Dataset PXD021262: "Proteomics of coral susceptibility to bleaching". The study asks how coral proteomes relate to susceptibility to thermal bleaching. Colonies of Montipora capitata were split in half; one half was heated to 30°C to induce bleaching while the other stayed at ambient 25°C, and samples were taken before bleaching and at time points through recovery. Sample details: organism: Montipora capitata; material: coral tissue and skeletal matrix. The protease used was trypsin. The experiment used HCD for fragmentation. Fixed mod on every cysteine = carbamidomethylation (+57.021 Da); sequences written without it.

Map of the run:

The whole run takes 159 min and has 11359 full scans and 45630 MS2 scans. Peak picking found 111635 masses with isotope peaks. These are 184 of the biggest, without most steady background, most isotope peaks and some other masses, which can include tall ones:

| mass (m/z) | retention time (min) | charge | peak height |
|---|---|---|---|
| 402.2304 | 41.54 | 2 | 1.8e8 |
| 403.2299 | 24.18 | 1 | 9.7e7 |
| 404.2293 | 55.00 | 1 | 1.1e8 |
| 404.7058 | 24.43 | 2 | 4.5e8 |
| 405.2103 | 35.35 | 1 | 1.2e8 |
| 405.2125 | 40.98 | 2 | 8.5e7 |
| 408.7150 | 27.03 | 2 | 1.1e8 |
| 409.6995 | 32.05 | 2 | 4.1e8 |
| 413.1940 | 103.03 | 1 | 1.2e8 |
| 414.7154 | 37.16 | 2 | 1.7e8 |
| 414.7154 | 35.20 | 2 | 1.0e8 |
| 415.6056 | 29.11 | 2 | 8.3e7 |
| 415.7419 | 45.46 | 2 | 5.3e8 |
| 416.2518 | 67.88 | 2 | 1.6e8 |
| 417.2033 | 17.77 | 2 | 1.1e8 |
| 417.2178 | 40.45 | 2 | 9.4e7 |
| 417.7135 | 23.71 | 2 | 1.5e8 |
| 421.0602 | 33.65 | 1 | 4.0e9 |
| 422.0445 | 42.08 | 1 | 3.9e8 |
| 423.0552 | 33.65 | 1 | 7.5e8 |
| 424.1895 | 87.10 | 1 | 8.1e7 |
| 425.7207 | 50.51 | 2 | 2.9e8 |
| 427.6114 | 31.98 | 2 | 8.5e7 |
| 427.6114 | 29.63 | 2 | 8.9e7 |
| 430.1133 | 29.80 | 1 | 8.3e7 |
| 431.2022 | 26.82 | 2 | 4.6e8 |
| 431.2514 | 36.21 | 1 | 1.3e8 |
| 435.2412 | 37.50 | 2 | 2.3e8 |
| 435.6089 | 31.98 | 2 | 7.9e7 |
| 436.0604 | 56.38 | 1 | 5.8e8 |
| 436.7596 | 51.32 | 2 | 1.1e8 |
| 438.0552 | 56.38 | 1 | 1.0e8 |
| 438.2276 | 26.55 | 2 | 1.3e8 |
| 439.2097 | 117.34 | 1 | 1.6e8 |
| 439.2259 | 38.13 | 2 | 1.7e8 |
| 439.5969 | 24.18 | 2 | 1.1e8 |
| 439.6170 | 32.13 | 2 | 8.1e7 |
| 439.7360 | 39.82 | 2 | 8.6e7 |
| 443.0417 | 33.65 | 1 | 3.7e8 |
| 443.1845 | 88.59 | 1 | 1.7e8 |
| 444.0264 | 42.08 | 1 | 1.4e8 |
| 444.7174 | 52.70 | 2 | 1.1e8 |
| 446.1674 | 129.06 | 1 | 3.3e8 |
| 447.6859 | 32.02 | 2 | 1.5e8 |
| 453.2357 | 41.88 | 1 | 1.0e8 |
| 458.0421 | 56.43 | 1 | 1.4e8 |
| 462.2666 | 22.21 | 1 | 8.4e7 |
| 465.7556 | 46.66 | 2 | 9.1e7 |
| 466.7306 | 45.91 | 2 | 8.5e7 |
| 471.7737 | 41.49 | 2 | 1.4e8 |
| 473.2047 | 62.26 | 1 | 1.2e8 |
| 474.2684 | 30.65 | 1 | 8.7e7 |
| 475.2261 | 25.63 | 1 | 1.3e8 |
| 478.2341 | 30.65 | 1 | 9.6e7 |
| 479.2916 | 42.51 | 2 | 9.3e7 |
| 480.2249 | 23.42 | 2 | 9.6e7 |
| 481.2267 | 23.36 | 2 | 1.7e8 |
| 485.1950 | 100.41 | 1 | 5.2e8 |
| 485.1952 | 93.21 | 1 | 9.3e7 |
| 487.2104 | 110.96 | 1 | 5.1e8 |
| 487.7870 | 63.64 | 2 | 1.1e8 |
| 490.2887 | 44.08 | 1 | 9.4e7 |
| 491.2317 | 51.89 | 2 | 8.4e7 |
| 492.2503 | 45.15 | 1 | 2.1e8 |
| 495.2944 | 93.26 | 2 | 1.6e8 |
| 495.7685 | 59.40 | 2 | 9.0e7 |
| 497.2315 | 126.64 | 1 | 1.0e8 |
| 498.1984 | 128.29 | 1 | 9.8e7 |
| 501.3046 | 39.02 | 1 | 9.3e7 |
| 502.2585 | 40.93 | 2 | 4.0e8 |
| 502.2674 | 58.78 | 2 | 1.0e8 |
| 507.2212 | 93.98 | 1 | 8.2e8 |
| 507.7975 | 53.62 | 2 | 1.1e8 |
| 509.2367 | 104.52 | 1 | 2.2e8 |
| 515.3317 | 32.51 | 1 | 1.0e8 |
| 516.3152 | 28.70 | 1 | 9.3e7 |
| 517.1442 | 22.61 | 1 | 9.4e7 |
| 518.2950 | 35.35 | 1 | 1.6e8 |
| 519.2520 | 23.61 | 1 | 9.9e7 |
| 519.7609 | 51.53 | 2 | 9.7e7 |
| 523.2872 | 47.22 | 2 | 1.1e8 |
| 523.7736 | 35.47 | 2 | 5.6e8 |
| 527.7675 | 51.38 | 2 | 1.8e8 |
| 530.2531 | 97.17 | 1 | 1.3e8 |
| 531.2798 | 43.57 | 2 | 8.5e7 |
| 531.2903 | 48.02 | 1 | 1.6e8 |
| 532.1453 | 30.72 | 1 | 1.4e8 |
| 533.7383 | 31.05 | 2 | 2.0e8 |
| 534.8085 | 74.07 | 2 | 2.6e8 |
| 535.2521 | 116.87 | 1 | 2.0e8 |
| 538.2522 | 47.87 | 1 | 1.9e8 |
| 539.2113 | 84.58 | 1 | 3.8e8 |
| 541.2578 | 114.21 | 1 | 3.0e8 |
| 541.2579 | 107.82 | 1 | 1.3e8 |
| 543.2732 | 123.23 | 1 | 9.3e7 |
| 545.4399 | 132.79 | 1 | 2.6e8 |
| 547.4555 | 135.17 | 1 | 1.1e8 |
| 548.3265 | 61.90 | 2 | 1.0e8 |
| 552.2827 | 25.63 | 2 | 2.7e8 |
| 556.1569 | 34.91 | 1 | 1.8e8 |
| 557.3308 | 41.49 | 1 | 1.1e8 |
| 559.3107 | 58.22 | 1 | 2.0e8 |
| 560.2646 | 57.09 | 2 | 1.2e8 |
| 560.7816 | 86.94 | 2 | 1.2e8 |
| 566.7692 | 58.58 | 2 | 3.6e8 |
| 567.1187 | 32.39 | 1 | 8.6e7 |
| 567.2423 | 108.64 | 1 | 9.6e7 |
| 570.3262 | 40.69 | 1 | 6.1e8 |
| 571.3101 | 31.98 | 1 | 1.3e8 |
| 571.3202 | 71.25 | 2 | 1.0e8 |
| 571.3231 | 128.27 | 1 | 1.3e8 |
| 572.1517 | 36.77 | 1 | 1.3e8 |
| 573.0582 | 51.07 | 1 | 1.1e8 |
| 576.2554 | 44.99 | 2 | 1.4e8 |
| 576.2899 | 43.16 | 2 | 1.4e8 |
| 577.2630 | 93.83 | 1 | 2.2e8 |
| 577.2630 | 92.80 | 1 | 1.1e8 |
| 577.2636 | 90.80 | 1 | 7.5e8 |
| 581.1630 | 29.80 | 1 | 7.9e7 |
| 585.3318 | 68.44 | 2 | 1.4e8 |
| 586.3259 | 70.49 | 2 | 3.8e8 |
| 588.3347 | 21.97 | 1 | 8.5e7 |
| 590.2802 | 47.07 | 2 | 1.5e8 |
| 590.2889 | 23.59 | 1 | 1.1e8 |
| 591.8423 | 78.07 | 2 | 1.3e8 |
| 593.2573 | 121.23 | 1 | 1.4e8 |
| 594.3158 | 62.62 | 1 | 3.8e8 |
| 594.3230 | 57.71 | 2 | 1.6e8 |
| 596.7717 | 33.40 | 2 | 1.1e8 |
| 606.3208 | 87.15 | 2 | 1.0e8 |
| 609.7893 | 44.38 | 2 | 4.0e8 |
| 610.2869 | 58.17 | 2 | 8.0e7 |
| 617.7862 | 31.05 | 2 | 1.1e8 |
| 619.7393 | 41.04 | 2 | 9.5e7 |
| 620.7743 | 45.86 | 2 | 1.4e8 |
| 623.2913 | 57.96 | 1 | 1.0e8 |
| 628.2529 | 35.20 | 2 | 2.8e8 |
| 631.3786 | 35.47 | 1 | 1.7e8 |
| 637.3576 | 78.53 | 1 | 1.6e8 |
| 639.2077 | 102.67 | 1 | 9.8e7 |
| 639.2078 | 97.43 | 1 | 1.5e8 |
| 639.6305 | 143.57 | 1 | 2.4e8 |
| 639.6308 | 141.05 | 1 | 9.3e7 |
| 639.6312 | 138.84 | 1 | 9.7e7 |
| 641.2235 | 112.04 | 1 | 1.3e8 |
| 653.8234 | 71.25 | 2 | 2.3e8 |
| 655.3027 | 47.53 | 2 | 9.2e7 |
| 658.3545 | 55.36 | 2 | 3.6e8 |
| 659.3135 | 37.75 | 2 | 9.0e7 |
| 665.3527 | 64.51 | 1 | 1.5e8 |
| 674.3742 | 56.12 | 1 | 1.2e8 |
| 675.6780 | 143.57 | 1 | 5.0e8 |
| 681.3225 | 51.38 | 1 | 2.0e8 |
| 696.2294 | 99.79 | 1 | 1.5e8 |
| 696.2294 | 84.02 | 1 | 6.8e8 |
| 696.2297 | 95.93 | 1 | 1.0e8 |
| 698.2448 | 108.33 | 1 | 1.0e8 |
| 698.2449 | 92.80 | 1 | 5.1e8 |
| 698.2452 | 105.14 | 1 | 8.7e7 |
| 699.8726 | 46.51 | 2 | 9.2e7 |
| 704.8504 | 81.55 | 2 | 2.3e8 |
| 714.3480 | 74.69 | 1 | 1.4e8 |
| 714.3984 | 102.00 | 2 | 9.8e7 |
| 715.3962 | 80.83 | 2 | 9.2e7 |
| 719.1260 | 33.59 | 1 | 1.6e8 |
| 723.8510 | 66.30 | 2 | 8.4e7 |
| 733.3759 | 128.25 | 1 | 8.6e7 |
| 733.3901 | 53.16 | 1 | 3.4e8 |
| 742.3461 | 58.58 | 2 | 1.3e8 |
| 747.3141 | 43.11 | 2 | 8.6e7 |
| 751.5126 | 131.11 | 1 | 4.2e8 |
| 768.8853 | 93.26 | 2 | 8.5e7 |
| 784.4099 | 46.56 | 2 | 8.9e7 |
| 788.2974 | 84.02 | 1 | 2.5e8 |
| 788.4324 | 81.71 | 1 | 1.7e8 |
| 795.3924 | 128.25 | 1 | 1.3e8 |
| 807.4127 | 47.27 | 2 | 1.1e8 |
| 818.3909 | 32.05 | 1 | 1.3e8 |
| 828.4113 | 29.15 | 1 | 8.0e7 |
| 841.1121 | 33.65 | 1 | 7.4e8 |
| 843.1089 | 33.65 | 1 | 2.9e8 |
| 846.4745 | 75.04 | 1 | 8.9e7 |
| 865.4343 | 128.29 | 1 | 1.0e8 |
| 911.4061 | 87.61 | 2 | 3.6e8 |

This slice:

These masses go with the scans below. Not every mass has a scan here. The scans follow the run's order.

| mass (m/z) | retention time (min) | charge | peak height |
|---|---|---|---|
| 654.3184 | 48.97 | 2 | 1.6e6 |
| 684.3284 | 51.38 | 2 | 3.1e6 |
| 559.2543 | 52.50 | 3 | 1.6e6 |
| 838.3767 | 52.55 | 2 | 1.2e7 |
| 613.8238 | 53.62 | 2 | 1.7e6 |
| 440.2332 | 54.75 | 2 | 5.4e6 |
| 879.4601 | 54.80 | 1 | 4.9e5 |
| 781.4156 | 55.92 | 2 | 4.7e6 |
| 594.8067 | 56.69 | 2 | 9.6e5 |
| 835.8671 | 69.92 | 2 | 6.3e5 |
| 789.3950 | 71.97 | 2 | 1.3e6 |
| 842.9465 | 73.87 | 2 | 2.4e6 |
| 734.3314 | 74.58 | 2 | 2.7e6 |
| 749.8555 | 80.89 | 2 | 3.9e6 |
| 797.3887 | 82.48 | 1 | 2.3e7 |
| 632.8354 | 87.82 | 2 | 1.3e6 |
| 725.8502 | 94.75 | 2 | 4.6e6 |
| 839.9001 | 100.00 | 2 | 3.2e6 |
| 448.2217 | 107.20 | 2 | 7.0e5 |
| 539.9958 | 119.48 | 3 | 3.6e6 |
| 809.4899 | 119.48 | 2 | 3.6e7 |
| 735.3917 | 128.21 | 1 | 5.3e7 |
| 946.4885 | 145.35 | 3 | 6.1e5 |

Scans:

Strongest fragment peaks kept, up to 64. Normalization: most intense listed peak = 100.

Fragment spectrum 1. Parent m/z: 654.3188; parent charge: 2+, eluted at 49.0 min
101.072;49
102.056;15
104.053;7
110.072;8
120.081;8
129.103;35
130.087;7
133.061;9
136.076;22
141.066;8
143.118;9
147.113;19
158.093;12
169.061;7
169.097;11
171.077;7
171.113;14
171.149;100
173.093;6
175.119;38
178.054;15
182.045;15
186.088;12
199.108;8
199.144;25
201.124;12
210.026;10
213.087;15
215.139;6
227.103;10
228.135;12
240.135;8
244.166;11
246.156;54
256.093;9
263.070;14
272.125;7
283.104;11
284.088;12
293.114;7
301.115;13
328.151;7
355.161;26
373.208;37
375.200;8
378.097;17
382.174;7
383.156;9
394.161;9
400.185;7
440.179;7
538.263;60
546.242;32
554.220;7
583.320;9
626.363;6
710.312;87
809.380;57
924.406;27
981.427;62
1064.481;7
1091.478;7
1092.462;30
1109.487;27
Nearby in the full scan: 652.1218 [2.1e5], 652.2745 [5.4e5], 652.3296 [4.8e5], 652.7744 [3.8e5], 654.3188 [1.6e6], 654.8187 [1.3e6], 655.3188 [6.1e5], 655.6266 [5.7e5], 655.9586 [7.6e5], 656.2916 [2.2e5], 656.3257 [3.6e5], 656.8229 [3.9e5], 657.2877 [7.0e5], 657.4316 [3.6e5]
Assigned peaks:
imm Q	101.072
imm E	102.056
imm Y	136.076
y1-NH3	158.093
a2	171.149
y1	175.119
internal-QG	186.088
b2	199.144
internal-VQ	228.135
y2	246.156
internal-GDV	272.125
internal-YE	293.114
internal-QGD	301.115
y3	375.200
internal-VQGD	400.185
y4	538.263
y10-H2O++	546.242
y6	710.312
y7	809.380
y8	924.406
y9	981.427
y10-H2O	1091.478
y10-NH3	1092.462
y10	1109.487
Putative IDs: {"VVQGDVGDYEAR": 0.99}

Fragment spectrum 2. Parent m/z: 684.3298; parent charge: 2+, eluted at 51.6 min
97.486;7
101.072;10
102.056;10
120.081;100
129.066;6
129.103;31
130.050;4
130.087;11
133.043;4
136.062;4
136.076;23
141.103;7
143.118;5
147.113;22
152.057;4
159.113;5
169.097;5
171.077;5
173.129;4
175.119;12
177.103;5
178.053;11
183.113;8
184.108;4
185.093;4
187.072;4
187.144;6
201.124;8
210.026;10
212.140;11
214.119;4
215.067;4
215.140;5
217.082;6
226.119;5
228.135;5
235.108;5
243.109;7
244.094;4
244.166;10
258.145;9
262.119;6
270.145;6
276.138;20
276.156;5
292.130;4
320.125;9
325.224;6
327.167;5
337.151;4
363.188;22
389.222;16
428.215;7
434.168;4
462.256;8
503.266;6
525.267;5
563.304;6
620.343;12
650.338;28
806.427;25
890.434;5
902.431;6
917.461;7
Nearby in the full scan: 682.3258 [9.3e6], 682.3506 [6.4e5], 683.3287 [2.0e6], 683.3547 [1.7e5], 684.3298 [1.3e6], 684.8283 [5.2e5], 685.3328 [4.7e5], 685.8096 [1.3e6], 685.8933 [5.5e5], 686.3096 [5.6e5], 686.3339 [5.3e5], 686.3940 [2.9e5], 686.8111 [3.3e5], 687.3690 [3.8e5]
Assigned peaks:
imm Q	101.072
imm E	102.056
imm F	120.081
y1-H2O	129.103
y1-NH3	130.087
y1	147.113
internal-TV-CO	173.129
internal-TV-H2O	183.113
internal-TV	201.124
internal-SE	217.082
internal-NQ	243.109
y2-H2O	258.145
internal-FN	262.119
y2	276.156
a3	292.130
b3	320.125
y3	363.188
b4	434.168
y4	462.256
y5	563.304
y6	650.338
y8	806.427
y9-NH3	917.461
Putative IDs: {"DGFNQGVSTVSEK": 0.99}

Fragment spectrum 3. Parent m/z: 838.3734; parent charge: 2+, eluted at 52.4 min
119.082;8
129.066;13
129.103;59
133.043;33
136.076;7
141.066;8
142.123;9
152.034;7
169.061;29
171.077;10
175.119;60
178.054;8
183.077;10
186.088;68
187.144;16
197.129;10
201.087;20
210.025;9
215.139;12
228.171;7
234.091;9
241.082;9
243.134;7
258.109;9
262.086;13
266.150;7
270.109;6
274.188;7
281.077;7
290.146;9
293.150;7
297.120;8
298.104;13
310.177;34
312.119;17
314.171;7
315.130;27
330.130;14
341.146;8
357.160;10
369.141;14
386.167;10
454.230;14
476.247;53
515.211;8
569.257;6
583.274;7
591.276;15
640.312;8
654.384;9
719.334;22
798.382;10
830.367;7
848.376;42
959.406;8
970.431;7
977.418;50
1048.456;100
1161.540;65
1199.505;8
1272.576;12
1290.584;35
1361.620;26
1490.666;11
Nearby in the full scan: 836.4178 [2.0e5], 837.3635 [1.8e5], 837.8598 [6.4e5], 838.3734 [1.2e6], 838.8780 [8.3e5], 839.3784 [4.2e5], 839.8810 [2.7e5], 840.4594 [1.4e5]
Assigned peaks:
b2-NH3	169.061
y1	175.119
internal-EA-H2O	183.077
b2	186.088
internal-EA	201.087
internal-EL-CO	215.139
internal-EL	243.134
internal-QE	258.109
y2	290.146
b3-H2O	297.120
b3-NH3	298.104
internal-EAE-H2O	312.119
internal-AEL	314.171
b3	315.130
internal-EAE	330.130
b4-NH3	369.141
b4	386.167
y4	476.247
b5	515.211
y5	591.276
y6	719.334
y7-H2O	830.367
y7	848.376
y8-H2O	959.406
y8	977.418
y9	1048.456
y10	1161.540
y11-H2O	1272.576
y11	1290.584
y12	1361.620
y13	1490.666
Putative IDs: {"GQEAELAEEQDSVDR": 0.99}

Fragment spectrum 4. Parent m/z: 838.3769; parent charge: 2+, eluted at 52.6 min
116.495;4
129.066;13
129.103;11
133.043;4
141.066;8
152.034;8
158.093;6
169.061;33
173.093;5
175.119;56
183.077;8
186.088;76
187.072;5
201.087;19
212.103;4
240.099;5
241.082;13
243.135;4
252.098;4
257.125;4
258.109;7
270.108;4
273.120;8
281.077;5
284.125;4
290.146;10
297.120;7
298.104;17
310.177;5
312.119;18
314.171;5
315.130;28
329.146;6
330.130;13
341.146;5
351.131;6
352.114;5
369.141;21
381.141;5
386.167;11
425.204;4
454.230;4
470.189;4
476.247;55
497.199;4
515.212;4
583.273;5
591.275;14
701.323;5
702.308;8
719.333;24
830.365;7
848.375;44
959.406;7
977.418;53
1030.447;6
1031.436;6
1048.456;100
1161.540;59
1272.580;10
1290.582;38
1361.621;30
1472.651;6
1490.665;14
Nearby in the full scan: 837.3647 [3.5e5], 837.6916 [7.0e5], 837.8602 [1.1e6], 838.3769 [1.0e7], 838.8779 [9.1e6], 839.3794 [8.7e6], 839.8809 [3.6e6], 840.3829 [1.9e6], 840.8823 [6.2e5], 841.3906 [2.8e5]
The same precursor as scan 3 and at about the same time. Shared peaks include that scan's y6, y7, y8, y9, y10, y11, y12 and y13.
Assigned peaks:
a2	158.093
b2-NH3	169.061
internal-EA-CO	173.093
y1	175.119
internal-EA-H2O	183.077
b2	186.088
internal-EA	201.087
internal-QE-H2O	240.099
internal-EL	243.135
internal-QE	258.109
y2-NH3	273.120
y2	290.146
b3-H2O	297.120
b3-NH3	298.104
internal-EAE-H2O	312.119
internal-AEL	314.171
b3	315.130
internal-QEA	329.146
internal-EAE	330.130
b4-NH3	369.141
b4	386.167
y4	476.247
b5-H2O	497.199
b5	515.212
y5	591.275
y6-H2O	701.323
y6-NH3	702.308
y6	719.333
y7-H2O	830.365
y7	848.375
y8-H2O	959.406
y8	977.418
y9-H2O	1030.447
y9-NH3	1031.436
y9	1048.456
y10	1161.540
y11-H2O	1272.580
y11	1290.582
y12	1361.621
y13-H2O	1472.651
y13	1490.665
Putative IDs: {"GQEAELAEEQDSVDR": 0.99}

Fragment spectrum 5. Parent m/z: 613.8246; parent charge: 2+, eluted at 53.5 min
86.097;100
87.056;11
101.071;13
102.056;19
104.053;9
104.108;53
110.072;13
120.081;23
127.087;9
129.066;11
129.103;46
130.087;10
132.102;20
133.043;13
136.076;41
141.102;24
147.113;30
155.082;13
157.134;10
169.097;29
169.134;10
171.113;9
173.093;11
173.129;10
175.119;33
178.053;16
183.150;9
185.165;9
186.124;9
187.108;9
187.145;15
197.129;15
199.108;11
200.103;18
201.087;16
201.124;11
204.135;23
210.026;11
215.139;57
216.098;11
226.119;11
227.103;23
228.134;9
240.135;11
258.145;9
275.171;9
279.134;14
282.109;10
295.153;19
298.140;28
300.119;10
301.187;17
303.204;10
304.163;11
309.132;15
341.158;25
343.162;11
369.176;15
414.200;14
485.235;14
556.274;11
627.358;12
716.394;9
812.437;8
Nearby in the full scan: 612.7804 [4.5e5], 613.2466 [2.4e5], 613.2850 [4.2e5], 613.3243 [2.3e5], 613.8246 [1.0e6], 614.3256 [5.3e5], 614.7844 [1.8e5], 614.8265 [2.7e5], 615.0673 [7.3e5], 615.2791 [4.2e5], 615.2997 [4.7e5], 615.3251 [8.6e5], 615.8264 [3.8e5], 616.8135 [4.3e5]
Assigned peaks:
imm E	102.056
y1-H2O	129.103
y1-NH3	130.087
a2	141.102
y1	147.113
b2	169.097
y2-H2O	186.124
y2-NH3	187.108
y2	204.135
b3	298.140
y3	303.204
b4	369.176
y8	716.394
Putative IDs: {"APEAAAAEAAAVGK": 0.99}

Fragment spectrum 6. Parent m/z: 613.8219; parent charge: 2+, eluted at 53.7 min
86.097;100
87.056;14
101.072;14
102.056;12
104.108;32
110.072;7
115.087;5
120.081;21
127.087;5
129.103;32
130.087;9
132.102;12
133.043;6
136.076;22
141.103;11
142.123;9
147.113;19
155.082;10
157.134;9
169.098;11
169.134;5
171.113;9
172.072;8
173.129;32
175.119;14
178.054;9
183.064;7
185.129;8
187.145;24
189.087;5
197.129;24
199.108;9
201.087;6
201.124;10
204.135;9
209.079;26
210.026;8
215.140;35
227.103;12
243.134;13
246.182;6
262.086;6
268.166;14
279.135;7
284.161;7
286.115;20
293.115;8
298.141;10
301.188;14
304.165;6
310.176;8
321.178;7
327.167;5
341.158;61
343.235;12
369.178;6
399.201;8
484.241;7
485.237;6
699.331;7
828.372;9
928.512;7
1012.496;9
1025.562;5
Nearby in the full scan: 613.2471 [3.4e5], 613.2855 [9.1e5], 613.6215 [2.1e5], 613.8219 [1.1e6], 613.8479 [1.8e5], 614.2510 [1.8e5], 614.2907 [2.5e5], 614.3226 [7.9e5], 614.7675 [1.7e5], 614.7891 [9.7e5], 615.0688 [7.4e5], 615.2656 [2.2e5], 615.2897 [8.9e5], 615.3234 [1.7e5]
Same precursor as scan 5 and at about the same time. The peaks in common include scan 5's b2, b3, b4, y1 and y2.
Assigned peaks:
imm E	102.056
y1-H2O	129.103
y1-NH3	130.087
a2	141.103
y1	147.113
b2	169.098
y2	204.135
b3	298.141
b4	369.178
Putative IDs: {"APEAAAAEAAAVGK": 0.75, "another sequence or form": 0.25}

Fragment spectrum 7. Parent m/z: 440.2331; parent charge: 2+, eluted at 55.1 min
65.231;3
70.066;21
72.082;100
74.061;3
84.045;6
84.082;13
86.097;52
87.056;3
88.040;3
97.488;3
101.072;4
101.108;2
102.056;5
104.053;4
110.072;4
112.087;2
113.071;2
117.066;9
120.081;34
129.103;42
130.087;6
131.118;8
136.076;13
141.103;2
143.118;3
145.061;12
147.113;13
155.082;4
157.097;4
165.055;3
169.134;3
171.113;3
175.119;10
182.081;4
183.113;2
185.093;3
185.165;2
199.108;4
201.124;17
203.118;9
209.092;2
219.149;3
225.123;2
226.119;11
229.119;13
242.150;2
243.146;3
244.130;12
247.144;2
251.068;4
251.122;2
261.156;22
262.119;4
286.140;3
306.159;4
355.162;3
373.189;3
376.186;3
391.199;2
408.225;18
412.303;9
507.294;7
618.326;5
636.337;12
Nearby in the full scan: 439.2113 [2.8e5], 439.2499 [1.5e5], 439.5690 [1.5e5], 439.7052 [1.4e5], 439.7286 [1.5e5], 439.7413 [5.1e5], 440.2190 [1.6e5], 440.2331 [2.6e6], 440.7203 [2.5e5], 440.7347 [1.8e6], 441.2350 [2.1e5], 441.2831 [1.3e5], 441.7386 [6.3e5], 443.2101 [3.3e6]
Assigned peaks:
imm V	72.082
imm E-H2O	84.045
imm K-NH3	84.082
imm N	87.056
imm K	101.108
imm E	102.056
a2	117.066
imm F	120.081
y1-H2O	129.103
y1-NH3	130.087
b2	145.061
y1	147.113
internal-GV	157.097
internal-VE-CO	201.124
internal-VF-CO	219.149
b3-H2O	226.119
internal-VE	229.119
y2-H2O	243.146
b3	244.130
internal-VF	247.144
y2	261.156
internal-FN	262.119
internal-GVE	286.140
b4-H2O	355.162
internal-EVF	376.186
y3-NH3	391.199
y3	408.225
y4	507.294
y5-H2O	618.326
y5	636.337
Putative IDs: {"SGVEVFNK": 0.99}

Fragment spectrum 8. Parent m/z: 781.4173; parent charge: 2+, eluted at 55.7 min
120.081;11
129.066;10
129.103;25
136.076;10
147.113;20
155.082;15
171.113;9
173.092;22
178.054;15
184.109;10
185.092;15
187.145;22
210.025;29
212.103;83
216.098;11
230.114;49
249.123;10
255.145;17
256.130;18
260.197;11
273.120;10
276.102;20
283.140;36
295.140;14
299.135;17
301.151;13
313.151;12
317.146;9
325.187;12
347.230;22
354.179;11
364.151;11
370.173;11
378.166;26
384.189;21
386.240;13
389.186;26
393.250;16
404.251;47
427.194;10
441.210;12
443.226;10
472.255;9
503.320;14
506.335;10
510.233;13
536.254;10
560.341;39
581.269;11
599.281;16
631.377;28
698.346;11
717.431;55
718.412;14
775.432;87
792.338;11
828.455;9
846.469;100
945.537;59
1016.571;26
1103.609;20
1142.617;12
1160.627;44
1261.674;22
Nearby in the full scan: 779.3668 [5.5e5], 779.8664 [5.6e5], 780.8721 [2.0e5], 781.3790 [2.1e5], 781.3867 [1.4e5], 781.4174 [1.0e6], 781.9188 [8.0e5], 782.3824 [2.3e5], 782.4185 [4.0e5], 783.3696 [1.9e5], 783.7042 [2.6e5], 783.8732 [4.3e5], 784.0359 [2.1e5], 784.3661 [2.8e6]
Assigned peaks:
b2	129.066
y1-H2O	129.103
y1	147.113
internal-AT-H2O	155.082
internal-AV	171.113
internal-AT	173.092
b3-H2O	212.103
internal-GSA	216.098
b3	230.114
y2	260.197
internal-GSAG	273.120
b4-H2O	283.140
b4	301.151
internal-ATGS	317.146
y3	347.230
b5-H2O	384.189
y4-H2O	386.240
y4	404.251
b6-H2O	441.210
y5	503.320
y6	560.341
b8-H2O	599.281
y7	631.377
b9-H2O	698.346
y8	718.412
y9	775.432
y10-H2O	828.455
y10	846.469
y11	945.537
y12	1016.571
y13	1103.609
y14-H2O	1142.617
y14	1160.627
y15	1261.674
Putative IDs: {"GATATGSAVAGSAGVGSLK": 0.99}

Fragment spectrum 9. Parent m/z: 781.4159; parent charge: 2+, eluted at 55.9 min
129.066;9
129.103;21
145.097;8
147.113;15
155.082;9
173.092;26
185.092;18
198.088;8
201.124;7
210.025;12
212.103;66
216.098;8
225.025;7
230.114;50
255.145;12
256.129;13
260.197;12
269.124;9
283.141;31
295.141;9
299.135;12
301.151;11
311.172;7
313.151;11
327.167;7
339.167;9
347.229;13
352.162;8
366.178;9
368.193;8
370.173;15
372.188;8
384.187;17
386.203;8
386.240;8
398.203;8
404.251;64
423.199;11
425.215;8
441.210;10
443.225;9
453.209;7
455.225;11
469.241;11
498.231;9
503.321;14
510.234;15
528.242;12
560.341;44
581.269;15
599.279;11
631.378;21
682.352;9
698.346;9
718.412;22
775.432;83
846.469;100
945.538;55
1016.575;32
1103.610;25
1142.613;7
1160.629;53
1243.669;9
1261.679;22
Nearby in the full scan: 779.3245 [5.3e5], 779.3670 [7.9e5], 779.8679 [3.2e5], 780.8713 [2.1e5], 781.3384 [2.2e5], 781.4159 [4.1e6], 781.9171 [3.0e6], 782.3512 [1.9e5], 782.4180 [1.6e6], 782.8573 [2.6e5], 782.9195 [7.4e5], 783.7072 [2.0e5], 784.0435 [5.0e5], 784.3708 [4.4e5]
The same precursor as scan 8 and at about the same time. Recurring here: that scan's y8, y9, y10, y11, y12, y13, y14 and y15.
Assigned peaks:
b2	129.066
y1-H2O	129.103
internal-AT-CO	145.097
y1	147.113
internal-AT-H2O	155.082
internal-AT	173.092
internal-GSA-H2O	198.088
internal-SL	201.124
b3-H2O	212.103
internal-GSA	216.098
b3	230.114
y2	260.197
b4-H2O	283.141
b4	301.151
y3	347.229
b5-H2O	384.187
y4-H2O	386.240
y4	404.251
b6-H2O	441.210
y5	503.321
b7-H2O	528.242
y6	560.341
b8-H2O	599.279
y7	631.378
b9-H2O	698.346
y8	718.412
y9	775.432
y10	846.469
y11	945.538
y12	1016.575
y13	1103.610
y14-H2O	1142.613
y14	1160.629
y15-H2O	1243.669
y15	1261.679
Putative IDs: {"GATATGSAVAGSAGVGSLK": 0.99}

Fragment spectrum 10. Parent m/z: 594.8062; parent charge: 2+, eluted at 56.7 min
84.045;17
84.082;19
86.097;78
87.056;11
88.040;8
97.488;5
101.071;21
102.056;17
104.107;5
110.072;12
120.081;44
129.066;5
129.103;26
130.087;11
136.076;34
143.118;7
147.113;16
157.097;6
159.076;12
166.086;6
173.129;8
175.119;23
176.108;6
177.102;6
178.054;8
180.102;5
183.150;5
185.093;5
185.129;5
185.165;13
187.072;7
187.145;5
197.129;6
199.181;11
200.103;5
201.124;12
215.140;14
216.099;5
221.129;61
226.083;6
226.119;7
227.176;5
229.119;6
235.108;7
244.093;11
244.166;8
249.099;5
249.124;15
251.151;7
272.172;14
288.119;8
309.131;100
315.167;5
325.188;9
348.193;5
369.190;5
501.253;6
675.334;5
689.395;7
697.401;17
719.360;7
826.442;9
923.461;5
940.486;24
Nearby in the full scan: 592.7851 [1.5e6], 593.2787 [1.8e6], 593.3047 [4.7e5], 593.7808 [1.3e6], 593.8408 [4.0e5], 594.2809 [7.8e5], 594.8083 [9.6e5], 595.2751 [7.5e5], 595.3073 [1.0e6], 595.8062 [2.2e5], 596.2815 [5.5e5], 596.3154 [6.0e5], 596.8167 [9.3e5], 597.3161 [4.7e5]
Assigned peaks:
imm E-H2O	84.045
imm L/I	86.097
imm N	87.056
imm E	102.056
imm F	120.081
y1	175.119
a2	221.129
b2	249.124
y2	272.172
internal-PIN	325.188
y3-NH3	369.190
y6	697.401
y7	826.442
y8-NH3	923.461
y8	940.486
Putative IDs: {"TFNETPINPR": 0.99}

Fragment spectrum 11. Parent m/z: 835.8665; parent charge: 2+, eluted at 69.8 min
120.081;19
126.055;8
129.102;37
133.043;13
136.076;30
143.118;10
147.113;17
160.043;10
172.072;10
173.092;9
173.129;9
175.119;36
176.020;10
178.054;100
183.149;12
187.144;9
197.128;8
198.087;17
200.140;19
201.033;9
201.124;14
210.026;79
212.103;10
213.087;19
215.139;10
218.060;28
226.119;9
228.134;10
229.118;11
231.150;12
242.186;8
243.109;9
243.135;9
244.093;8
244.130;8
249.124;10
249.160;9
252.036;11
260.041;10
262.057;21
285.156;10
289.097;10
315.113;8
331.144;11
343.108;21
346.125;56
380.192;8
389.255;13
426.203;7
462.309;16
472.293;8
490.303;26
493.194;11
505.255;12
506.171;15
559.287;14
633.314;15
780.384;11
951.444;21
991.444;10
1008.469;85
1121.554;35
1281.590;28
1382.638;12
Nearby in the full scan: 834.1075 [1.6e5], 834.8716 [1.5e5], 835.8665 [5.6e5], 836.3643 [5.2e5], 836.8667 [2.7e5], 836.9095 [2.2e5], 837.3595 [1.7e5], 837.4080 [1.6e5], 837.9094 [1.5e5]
Assigned peaks:
imm F	120.081
imm C(cam)	133.043
y1	175.119
b2	218.060
internal-LGN	285.156
b3	289.097
internal-CLG	331.144
y4	505.255
y5	633.314
y6	780.384
y8	951.444
y9-NH3	991.444
y9	1008.469
y10	1121.554
y11	1281.590
y12	1382.638
Putative IDs: {"GCATCLGNGFQCAVR": 0.99}

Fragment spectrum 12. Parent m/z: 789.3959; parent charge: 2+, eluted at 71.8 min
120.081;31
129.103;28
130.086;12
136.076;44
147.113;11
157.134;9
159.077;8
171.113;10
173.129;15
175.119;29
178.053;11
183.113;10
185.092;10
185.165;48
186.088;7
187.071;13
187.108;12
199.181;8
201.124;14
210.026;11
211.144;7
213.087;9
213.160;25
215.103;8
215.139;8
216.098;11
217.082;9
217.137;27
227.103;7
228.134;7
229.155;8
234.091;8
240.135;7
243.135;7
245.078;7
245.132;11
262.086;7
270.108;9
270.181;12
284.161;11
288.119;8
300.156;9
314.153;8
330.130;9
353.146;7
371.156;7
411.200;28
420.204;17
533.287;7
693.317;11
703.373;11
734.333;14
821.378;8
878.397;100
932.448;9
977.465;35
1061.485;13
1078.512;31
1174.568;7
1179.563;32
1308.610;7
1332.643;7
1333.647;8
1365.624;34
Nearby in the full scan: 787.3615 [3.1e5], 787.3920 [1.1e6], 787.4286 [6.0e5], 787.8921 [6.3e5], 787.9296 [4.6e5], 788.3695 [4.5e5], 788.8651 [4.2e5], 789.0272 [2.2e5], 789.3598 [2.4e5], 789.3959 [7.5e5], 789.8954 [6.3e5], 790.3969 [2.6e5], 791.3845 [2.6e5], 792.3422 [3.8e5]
Assigned peaks:
internal-GE-CO	159.077
internal-LG	171.113
internal-TV-CO	173.129
y1	175.119
internal-TV-H2O	183.113
a2	185.165
internal-GQ	186.088
internal-GE	187.071
internal-TV	201.124
b2	213.160
internal-IGG	228.134
internal-GET-H2O	270.108
b3	270.181
internal-GET	288.119
internal-LGE	300.156
y4	420.204
y5	533.287
y6	693.317
y7	821.378
y8	878.397
y9	977.465
y10-NH3	1061.485
y10	1078.512
y11	1179.563
y12	1308.610
y13	1365.624
Putative IDs: {"VLGETTVGQCIGGMR": 0.99}

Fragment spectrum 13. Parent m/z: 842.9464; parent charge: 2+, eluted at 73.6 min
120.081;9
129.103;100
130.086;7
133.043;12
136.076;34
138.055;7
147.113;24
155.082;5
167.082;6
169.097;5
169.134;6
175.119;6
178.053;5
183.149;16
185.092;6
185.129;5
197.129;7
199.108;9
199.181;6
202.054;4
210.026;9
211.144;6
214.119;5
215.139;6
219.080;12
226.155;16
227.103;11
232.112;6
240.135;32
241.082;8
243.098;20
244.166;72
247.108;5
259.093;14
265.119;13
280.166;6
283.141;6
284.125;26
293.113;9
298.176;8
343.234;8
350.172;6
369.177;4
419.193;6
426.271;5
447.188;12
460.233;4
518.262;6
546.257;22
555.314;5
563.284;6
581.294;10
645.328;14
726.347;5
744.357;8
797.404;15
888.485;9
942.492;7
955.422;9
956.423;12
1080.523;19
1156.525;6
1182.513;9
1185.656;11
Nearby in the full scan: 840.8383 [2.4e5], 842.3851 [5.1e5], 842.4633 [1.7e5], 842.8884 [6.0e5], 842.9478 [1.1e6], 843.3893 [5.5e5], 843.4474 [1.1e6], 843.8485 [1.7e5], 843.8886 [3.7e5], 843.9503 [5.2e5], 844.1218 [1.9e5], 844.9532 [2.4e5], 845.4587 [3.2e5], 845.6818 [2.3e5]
Assigned peaks:
y1-H2O	129.103
y1-NH3	130.086
imm Y	136.076
y1	147.113
y2-H2O	226.155
b2	243.098
y2	244.166
internal-PSL-H2O	280.166
internal-PAD	284.125
internal-PSL	298.176
y3	343.234
internal-KPSL	426.271
internal-PADY	447.188
internal-PADYV	546.257
internal-PSLPAD	581.294
internal-PADYVV	645.328
b7	797.404
y8	888.485
b10	1080.523
y11	1185.656
Putative IDs: {"[+42.0106]-AEEKPSLPADYVVPK": 0.99}

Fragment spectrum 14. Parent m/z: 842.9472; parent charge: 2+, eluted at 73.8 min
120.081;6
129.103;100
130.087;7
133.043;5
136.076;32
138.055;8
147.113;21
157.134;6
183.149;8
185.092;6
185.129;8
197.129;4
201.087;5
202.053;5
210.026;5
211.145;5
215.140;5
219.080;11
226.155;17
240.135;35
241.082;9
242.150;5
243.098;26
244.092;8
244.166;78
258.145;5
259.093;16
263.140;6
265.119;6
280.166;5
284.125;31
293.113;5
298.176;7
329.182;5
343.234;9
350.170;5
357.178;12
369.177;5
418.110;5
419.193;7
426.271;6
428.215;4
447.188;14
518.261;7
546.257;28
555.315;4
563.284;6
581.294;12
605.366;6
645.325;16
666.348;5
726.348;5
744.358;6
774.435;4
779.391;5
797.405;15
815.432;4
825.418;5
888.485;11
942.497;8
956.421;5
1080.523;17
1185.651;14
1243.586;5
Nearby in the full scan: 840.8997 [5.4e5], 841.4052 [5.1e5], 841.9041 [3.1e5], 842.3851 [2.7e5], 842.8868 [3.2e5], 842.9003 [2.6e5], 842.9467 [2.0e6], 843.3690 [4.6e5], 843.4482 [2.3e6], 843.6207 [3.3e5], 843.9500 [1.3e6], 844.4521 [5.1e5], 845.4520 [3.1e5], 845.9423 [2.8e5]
The same precursor as scan 13 and at about the same time. Shared peaks include that scan's b2, b7, b10, y1, y2, y3, y8 and y11.
Assigned peaks:
y1-H2O	129.103
y1-NH3	130.087
imm Y	136.076
y1	147.113
y2-H2O	226.155
b2	243.098
y2	244.166
internal-PSL-H2O	280.166
internal-PAD	284.125
internal-PSL	298.176
y3	343.234
internal-KPSL	426.271
internal-PADY	447.188
internal-PADYV	546.257
internal-PSLPAD	581.294
y5	605.366
internal-PADYVV	645.325
b7-H2O	779.391
b7	797.405
y8	888.485
b10	1080.523
y11	1185.651
b11	1243.586
Putative IDs: {"[+42.0106]-AEEKPSLPADYVVPK": 0.99}

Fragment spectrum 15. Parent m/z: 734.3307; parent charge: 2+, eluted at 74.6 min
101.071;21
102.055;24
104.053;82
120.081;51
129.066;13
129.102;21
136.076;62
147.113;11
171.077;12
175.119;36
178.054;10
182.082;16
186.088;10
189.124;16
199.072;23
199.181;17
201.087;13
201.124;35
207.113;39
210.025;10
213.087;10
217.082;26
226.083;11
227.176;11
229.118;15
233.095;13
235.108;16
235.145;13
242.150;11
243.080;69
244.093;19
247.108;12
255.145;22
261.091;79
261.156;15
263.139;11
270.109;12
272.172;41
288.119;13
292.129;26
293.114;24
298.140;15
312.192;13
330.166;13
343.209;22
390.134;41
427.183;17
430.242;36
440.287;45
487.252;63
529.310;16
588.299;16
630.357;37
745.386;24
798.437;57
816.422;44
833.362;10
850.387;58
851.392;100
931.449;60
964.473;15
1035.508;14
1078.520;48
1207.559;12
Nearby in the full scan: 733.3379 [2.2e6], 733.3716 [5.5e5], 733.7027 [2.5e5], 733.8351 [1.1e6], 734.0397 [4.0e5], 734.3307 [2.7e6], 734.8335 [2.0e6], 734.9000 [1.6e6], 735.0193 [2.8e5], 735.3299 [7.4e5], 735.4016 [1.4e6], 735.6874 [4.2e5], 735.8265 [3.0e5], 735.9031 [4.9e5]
Assigned peaks:
a1	102.055
imm M	104.053
imm F	120.081
y1	175.119
internal-DT-H2O	199.072
internal-TV	201.124
internal-DT	217.082
a2	233.095
b2-H2O	243.080
y2-NH3	255.145
b2	261.091
internal-ADT-H2O	270.109
y2	272.172
internal-ADT	288.119
y3	343.209
b3	390.134
y4	430.242
y5	529.310
y6	630.357
y7	745.386
y8	816.422
y9	931.449
y10	1078.520
y11	1207.559
Putative IDs: {"[+42.0106]-SMEFDADTVSAPR": 0.99}

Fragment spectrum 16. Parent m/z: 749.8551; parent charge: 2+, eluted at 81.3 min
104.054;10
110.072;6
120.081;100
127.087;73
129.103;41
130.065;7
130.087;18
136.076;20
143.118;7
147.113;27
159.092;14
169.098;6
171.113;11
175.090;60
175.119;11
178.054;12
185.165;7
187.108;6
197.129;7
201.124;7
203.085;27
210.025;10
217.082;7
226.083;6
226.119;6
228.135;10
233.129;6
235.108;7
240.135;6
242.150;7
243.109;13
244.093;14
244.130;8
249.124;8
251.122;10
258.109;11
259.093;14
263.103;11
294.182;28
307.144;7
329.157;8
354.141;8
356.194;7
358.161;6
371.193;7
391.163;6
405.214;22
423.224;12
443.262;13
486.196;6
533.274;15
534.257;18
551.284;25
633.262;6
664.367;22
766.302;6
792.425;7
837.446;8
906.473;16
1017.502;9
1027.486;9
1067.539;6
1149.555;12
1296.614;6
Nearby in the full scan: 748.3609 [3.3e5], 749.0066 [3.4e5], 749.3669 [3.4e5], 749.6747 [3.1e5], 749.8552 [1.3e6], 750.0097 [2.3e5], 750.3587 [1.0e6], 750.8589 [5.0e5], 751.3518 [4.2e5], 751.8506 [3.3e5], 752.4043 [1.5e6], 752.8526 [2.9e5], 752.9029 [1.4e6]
Assigned peaks:
imm M	104.054
imm F	120.081
y1-H2O	129.103
y1-NH3	130.087
y1	147.113
a2	175.090
b2	203.085
internal-FD-CO	235.108
internal-QI	242.150
internal-QN	243.109
internal-DQ	244.093
internal-QE	258.109
internal-FD	263.103
y2	294.182
internal-NQI	356.194
internal-IQE	371.193
internal-FDQ	391.163
y3-H2O	405.214
y3	423.224
internal-DQNQ	486.196
y4-H2O	533.274
y4-NH3	534.257
y4	551.284
y5	664.367
y6	792.425
y7	906.473
y8-NH3	1017.502
y9	1149.555
y10	1296.614
Putative IDs: {"AMFDQNQIQEFK": 0.99}

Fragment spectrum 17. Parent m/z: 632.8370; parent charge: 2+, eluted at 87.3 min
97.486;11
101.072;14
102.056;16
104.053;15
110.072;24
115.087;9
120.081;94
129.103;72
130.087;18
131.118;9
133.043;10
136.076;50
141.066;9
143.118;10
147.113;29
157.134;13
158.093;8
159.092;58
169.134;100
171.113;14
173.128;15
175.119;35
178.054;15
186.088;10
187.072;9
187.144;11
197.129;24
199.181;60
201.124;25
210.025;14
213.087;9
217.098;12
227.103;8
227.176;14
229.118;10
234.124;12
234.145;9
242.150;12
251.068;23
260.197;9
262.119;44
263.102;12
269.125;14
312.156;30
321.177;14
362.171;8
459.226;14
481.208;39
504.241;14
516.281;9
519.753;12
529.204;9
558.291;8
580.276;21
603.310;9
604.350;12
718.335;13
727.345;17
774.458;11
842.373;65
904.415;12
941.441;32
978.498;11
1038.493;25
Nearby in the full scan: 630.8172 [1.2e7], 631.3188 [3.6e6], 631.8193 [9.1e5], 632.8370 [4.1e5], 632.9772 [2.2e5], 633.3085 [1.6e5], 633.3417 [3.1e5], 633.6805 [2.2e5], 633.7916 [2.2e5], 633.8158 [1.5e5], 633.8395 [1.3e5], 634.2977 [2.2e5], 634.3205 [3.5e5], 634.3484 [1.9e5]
Assigned peaks:
imm F	120.081
y1-H2O	129.103
y1-NH3	130.087
imm C(cam)	133.043
y1	147.113
a2	199.181
b2	227.176
y2	234.145
internal-PVD	312.156
y3	321.177
internal-VDF	362.171
internal-PVDF	459.226
y4	481.208
y9++	519.753
internal-PVDFV	558.291
y5	580.276
y6	727.345
y7	842.373
y8	941.441
y9	1038.493
Putative IDs: {"ILPVDFVCSSK": 0.99}

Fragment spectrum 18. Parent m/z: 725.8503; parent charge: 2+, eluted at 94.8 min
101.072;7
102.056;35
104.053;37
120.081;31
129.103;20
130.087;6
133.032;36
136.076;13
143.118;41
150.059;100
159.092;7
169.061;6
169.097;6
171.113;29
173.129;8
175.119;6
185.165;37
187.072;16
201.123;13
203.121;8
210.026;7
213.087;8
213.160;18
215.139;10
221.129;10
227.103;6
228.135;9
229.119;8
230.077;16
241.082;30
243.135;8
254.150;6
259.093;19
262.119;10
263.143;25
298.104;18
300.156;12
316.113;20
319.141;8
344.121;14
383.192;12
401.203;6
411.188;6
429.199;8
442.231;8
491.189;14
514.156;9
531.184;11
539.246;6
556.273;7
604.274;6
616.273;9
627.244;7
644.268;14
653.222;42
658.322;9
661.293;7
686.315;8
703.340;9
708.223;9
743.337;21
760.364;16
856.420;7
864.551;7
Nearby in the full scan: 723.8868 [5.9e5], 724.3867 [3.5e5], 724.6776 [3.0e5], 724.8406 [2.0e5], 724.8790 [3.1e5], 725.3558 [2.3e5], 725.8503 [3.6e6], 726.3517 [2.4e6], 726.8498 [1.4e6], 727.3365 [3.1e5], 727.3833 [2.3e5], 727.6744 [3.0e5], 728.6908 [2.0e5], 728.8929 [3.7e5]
Assigned peaks:
imm E	102.056
imm M	104.053
imm F	120.081
y1	150.059
a2	185.165
b2	213.160
y2	263.143
internal-EEG-H2O	298.104
internal-GIE	300.156
internal-EEG	316.113
internal-NFG	319.141
internal-NDN	344.121
internal-GIEE	429.199
b4	442.231
internal-NDNF	491.189
b5-NH3	539.246
b5	556.273
b6-NH3	686.315
b6	703.340
b7-NH3	743.337
b7	760.364
b8-NH3	856.420
Putative IDs: {"VINDNFGIEEGLM": 0.99}

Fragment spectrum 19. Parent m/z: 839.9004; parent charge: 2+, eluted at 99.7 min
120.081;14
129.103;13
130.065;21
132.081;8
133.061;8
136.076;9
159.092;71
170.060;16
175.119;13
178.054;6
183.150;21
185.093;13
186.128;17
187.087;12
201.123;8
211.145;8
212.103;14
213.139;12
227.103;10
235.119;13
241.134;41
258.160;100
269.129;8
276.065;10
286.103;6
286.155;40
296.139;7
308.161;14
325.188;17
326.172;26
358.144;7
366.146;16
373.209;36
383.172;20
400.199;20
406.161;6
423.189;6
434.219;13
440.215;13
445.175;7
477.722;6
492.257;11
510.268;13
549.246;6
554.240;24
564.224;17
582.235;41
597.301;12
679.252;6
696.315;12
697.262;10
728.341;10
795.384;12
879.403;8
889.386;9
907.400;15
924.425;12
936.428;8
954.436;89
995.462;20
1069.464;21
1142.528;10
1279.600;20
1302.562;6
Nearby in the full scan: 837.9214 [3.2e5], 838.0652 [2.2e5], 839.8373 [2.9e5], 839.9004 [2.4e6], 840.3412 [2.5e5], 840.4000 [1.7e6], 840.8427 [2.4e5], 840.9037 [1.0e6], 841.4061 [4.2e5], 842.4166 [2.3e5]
Assigned peaks:
imm W	159.092
internal-PI-CO	183.150
internal-PS	185.093
internal-PI	211.145
internal-NP	212.103
internal-PE	227.103
internal-HP	235.119
a2	258.160
b2	286.155
internal-NPI	325.188
internal-PID	326.172
internal-PEM	358.144
y4	373.209
b3-NH3	383.172
b3	400.199
internal-NPID	440.215
internal-PEMS	445.175
y9++	477.722
y5-H2O	492.257
y5	510.268
internal-PEMSH	582.235
y6	597.301
y7	728.341
y9-H2O	936.428
y9	954.436
y10	1069.464
y12	1279.600
Putative IDs: {"WVNPIDPEMSHPSGL": 0.99}

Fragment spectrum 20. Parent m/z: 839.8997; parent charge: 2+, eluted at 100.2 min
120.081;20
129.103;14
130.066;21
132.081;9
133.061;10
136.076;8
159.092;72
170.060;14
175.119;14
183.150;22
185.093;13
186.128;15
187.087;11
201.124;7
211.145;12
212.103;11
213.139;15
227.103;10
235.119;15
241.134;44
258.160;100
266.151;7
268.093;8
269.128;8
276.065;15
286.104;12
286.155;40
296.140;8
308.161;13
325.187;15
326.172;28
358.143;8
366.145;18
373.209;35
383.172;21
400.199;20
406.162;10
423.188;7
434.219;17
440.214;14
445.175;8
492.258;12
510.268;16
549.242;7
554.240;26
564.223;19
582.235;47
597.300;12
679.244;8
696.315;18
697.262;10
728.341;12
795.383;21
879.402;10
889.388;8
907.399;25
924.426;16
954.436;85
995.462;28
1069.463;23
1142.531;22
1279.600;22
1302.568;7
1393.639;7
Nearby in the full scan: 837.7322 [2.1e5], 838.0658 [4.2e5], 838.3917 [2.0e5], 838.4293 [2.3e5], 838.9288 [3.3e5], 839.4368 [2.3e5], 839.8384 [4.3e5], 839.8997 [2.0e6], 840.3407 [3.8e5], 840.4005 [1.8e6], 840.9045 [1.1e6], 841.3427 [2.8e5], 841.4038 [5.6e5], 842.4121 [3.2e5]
Same precursor as scan 19 and at about the same time. Shared peaks include scan 19's b3, y4, y5, y6, y7, y9, y10 and y12.
Assigned peaks:
imm W	159.092
a2	258.160
b2	286.155
internal-NPI	325.187
internal-PID	326.172
internal-PEM	358.143
y4	373.209
b3-NH3	383.172
b3	400.199
internal-NPID	440.214
internal-PEMS	445.175
y5-H2O	492.258
y5	510.268
internal-PEMSH	582.235
y6	597.300
y7	728.341
y9	954.436
y10	1069.463
y12	1279.600
y13	1393.639
Putative IDs: {"WVNPIDPEMSHPSGL": 0.99}

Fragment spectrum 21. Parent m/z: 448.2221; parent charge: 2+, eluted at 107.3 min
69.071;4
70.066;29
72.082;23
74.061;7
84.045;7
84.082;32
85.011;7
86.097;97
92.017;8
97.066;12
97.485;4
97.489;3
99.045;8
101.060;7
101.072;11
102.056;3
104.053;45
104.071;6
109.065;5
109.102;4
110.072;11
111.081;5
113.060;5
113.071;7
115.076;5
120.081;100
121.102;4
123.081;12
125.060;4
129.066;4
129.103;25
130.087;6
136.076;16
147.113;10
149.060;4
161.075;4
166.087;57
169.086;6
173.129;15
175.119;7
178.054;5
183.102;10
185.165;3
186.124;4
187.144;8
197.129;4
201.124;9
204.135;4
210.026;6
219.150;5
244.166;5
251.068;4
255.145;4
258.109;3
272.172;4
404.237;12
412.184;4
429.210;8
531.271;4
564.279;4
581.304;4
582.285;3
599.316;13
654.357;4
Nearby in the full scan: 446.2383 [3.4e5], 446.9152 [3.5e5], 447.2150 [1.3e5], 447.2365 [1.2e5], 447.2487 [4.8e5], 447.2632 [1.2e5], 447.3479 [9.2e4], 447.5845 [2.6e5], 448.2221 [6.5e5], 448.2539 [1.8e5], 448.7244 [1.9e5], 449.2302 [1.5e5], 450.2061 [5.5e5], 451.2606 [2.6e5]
Assigned peaks:
imm Q-NH3	84.045
imm K-NH3	84.082
imm L/I	86.097
imm Q	101.072
imm M	104.053
imm F	120.081
y1	166.087
b2	186.124
b4-NH3	412.184
b4	429.210
b6-H2O	581.304
b6-NH3	582.285
b6	599.316
Putative IDs: {"KGDQLGMF": 0.95}

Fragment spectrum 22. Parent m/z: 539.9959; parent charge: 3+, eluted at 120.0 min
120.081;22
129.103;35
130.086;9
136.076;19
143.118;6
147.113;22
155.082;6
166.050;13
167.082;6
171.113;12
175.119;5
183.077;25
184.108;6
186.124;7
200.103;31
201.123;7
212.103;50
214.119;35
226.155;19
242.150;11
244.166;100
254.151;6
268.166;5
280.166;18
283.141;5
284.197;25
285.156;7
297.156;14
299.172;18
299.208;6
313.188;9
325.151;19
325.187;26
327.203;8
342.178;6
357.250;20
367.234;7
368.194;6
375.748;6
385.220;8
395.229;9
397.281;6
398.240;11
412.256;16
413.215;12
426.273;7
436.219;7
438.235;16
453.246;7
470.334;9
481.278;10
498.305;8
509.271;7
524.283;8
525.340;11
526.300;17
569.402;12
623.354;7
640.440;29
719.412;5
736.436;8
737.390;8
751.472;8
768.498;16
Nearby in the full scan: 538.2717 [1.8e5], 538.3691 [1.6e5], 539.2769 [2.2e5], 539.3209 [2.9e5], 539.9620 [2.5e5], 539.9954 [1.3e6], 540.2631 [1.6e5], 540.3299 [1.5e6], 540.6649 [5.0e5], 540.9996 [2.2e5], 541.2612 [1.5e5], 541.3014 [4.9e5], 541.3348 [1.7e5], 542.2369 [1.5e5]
Assigned peaks:
y1-H2O	129.103
y1-NH3	130.086
y1	147.113
b2-NH3	183.077
b2	200.103
internal-GGV	214.119
y2-H2O	226.155
y2	244.166
internal-AVL	284.197
internal-QAV	299.172
internal-IQA	313.188
internal-LPN	325.187
internal-GGVL	327.203
internal-QGGV	342.178
y3	357.250
internal-GVLP	367.234
a5	385.220
internal-AVLL	397.281
internal-IQAV	412.256
b5	413.215
internal-PNIQ	453.246
y4	470.334
a6	498.305
b6-NH3	509.271
internal-PNIQA	524.283
b6	526.300
y5	569.402
b7	623.354
y6	640.440
b8	737.390
y7-NH3	751.472
y7	768.498
Putative IDs: {"AQGGVLPNIQAVLLPK": 0.99}

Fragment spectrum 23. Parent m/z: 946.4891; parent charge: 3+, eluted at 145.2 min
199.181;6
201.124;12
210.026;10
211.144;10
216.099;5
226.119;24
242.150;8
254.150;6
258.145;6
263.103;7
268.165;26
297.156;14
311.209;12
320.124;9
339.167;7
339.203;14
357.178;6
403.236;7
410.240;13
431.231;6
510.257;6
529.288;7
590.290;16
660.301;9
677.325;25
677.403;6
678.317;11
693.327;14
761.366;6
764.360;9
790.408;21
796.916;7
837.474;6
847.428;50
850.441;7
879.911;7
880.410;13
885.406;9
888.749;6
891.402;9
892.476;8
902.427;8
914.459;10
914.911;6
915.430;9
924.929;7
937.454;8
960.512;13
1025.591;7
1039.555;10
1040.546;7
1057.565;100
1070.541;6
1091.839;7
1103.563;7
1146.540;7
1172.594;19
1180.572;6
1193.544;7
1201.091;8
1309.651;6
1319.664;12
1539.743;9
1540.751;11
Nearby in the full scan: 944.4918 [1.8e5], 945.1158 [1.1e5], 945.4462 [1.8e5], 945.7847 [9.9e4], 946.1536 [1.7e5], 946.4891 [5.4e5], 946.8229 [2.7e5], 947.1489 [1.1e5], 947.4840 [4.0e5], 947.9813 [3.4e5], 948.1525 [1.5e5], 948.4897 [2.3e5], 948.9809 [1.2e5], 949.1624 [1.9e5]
Assigned peaks:
internal-SL	201.124
internal-LP	211.144
internal-PGA	226.119
internal-GAI	242.150
internal-GLS	258.145
internal-FD	263.103
internal-LPG	268.165
internal-FDG	320.124
y6++	339.167
internal-LPGA	339.203
internal-PGAIA	410.240
internal-PLGY	431.231
y10++	529.288
y5	590.290
b7-H2O	660.301
y6	677.325
b7	678.317
internal-PLGYFD	693.327
y14-H2O++	761.366
y7	790.408
y8	847.428
b10-H2O	885.406
y9	960.512
y10-H2O	1039.555
y10-NH3	1040.546
y10	1057.565
y11	1172.594
y26++	1309.651
y12	1319.664
y14	1539.743
y14 iso1	1540.751
Putative IDs: {"AFDGSSLPGAIAPLGYFDPLGLSGTQER selected as M+1": 0.90}

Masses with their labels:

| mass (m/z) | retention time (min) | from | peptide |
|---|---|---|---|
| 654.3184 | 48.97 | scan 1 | VVQGDVGDYEAR |
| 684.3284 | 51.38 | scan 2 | DGFNQGVSTVSEK |
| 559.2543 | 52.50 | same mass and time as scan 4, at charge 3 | GQEAELAEEQDSVDR |
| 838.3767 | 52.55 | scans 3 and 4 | GQEAELAEEQDSVDR |
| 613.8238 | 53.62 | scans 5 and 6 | APEAAAAEAAAVGK |
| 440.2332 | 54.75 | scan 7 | SGVEVFNK |
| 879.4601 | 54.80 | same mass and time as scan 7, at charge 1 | SGVEVFNK |
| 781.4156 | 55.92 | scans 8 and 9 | GATATGSAVAGSAGVGSLK |
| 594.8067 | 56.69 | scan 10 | TFNETPINPR |
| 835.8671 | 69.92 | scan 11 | GCATCLGNGFQCAVR |
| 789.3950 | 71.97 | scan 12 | VLGETTVGQCIGGMR |
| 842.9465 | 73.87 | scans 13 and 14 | [+42.0106]-AEEKPSLPADYVVPK |
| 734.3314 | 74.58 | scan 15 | [+42.0106]-SMEFDADTVSAPR |
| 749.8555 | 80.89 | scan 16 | AMFDQNQIQEFK |
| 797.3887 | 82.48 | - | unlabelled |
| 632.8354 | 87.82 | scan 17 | ILPVDFVCSSK |
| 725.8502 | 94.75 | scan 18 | VINDNFGIEEGLM |
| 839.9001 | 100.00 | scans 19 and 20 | WVNPIDPEMSHPSGL |
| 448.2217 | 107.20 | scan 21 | KGDQLGMF |
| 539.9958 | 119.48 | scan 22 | AQGGVLPNIQAVLLPK |
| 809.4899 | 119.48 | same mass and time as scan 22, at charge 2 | AQGGVLPNIQAVLLPK |
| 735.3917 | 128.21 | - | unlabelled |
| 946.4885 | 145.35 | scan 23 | AFDGSSLPGAIAPLGYFDPLGLSGTQER selected as M+1 |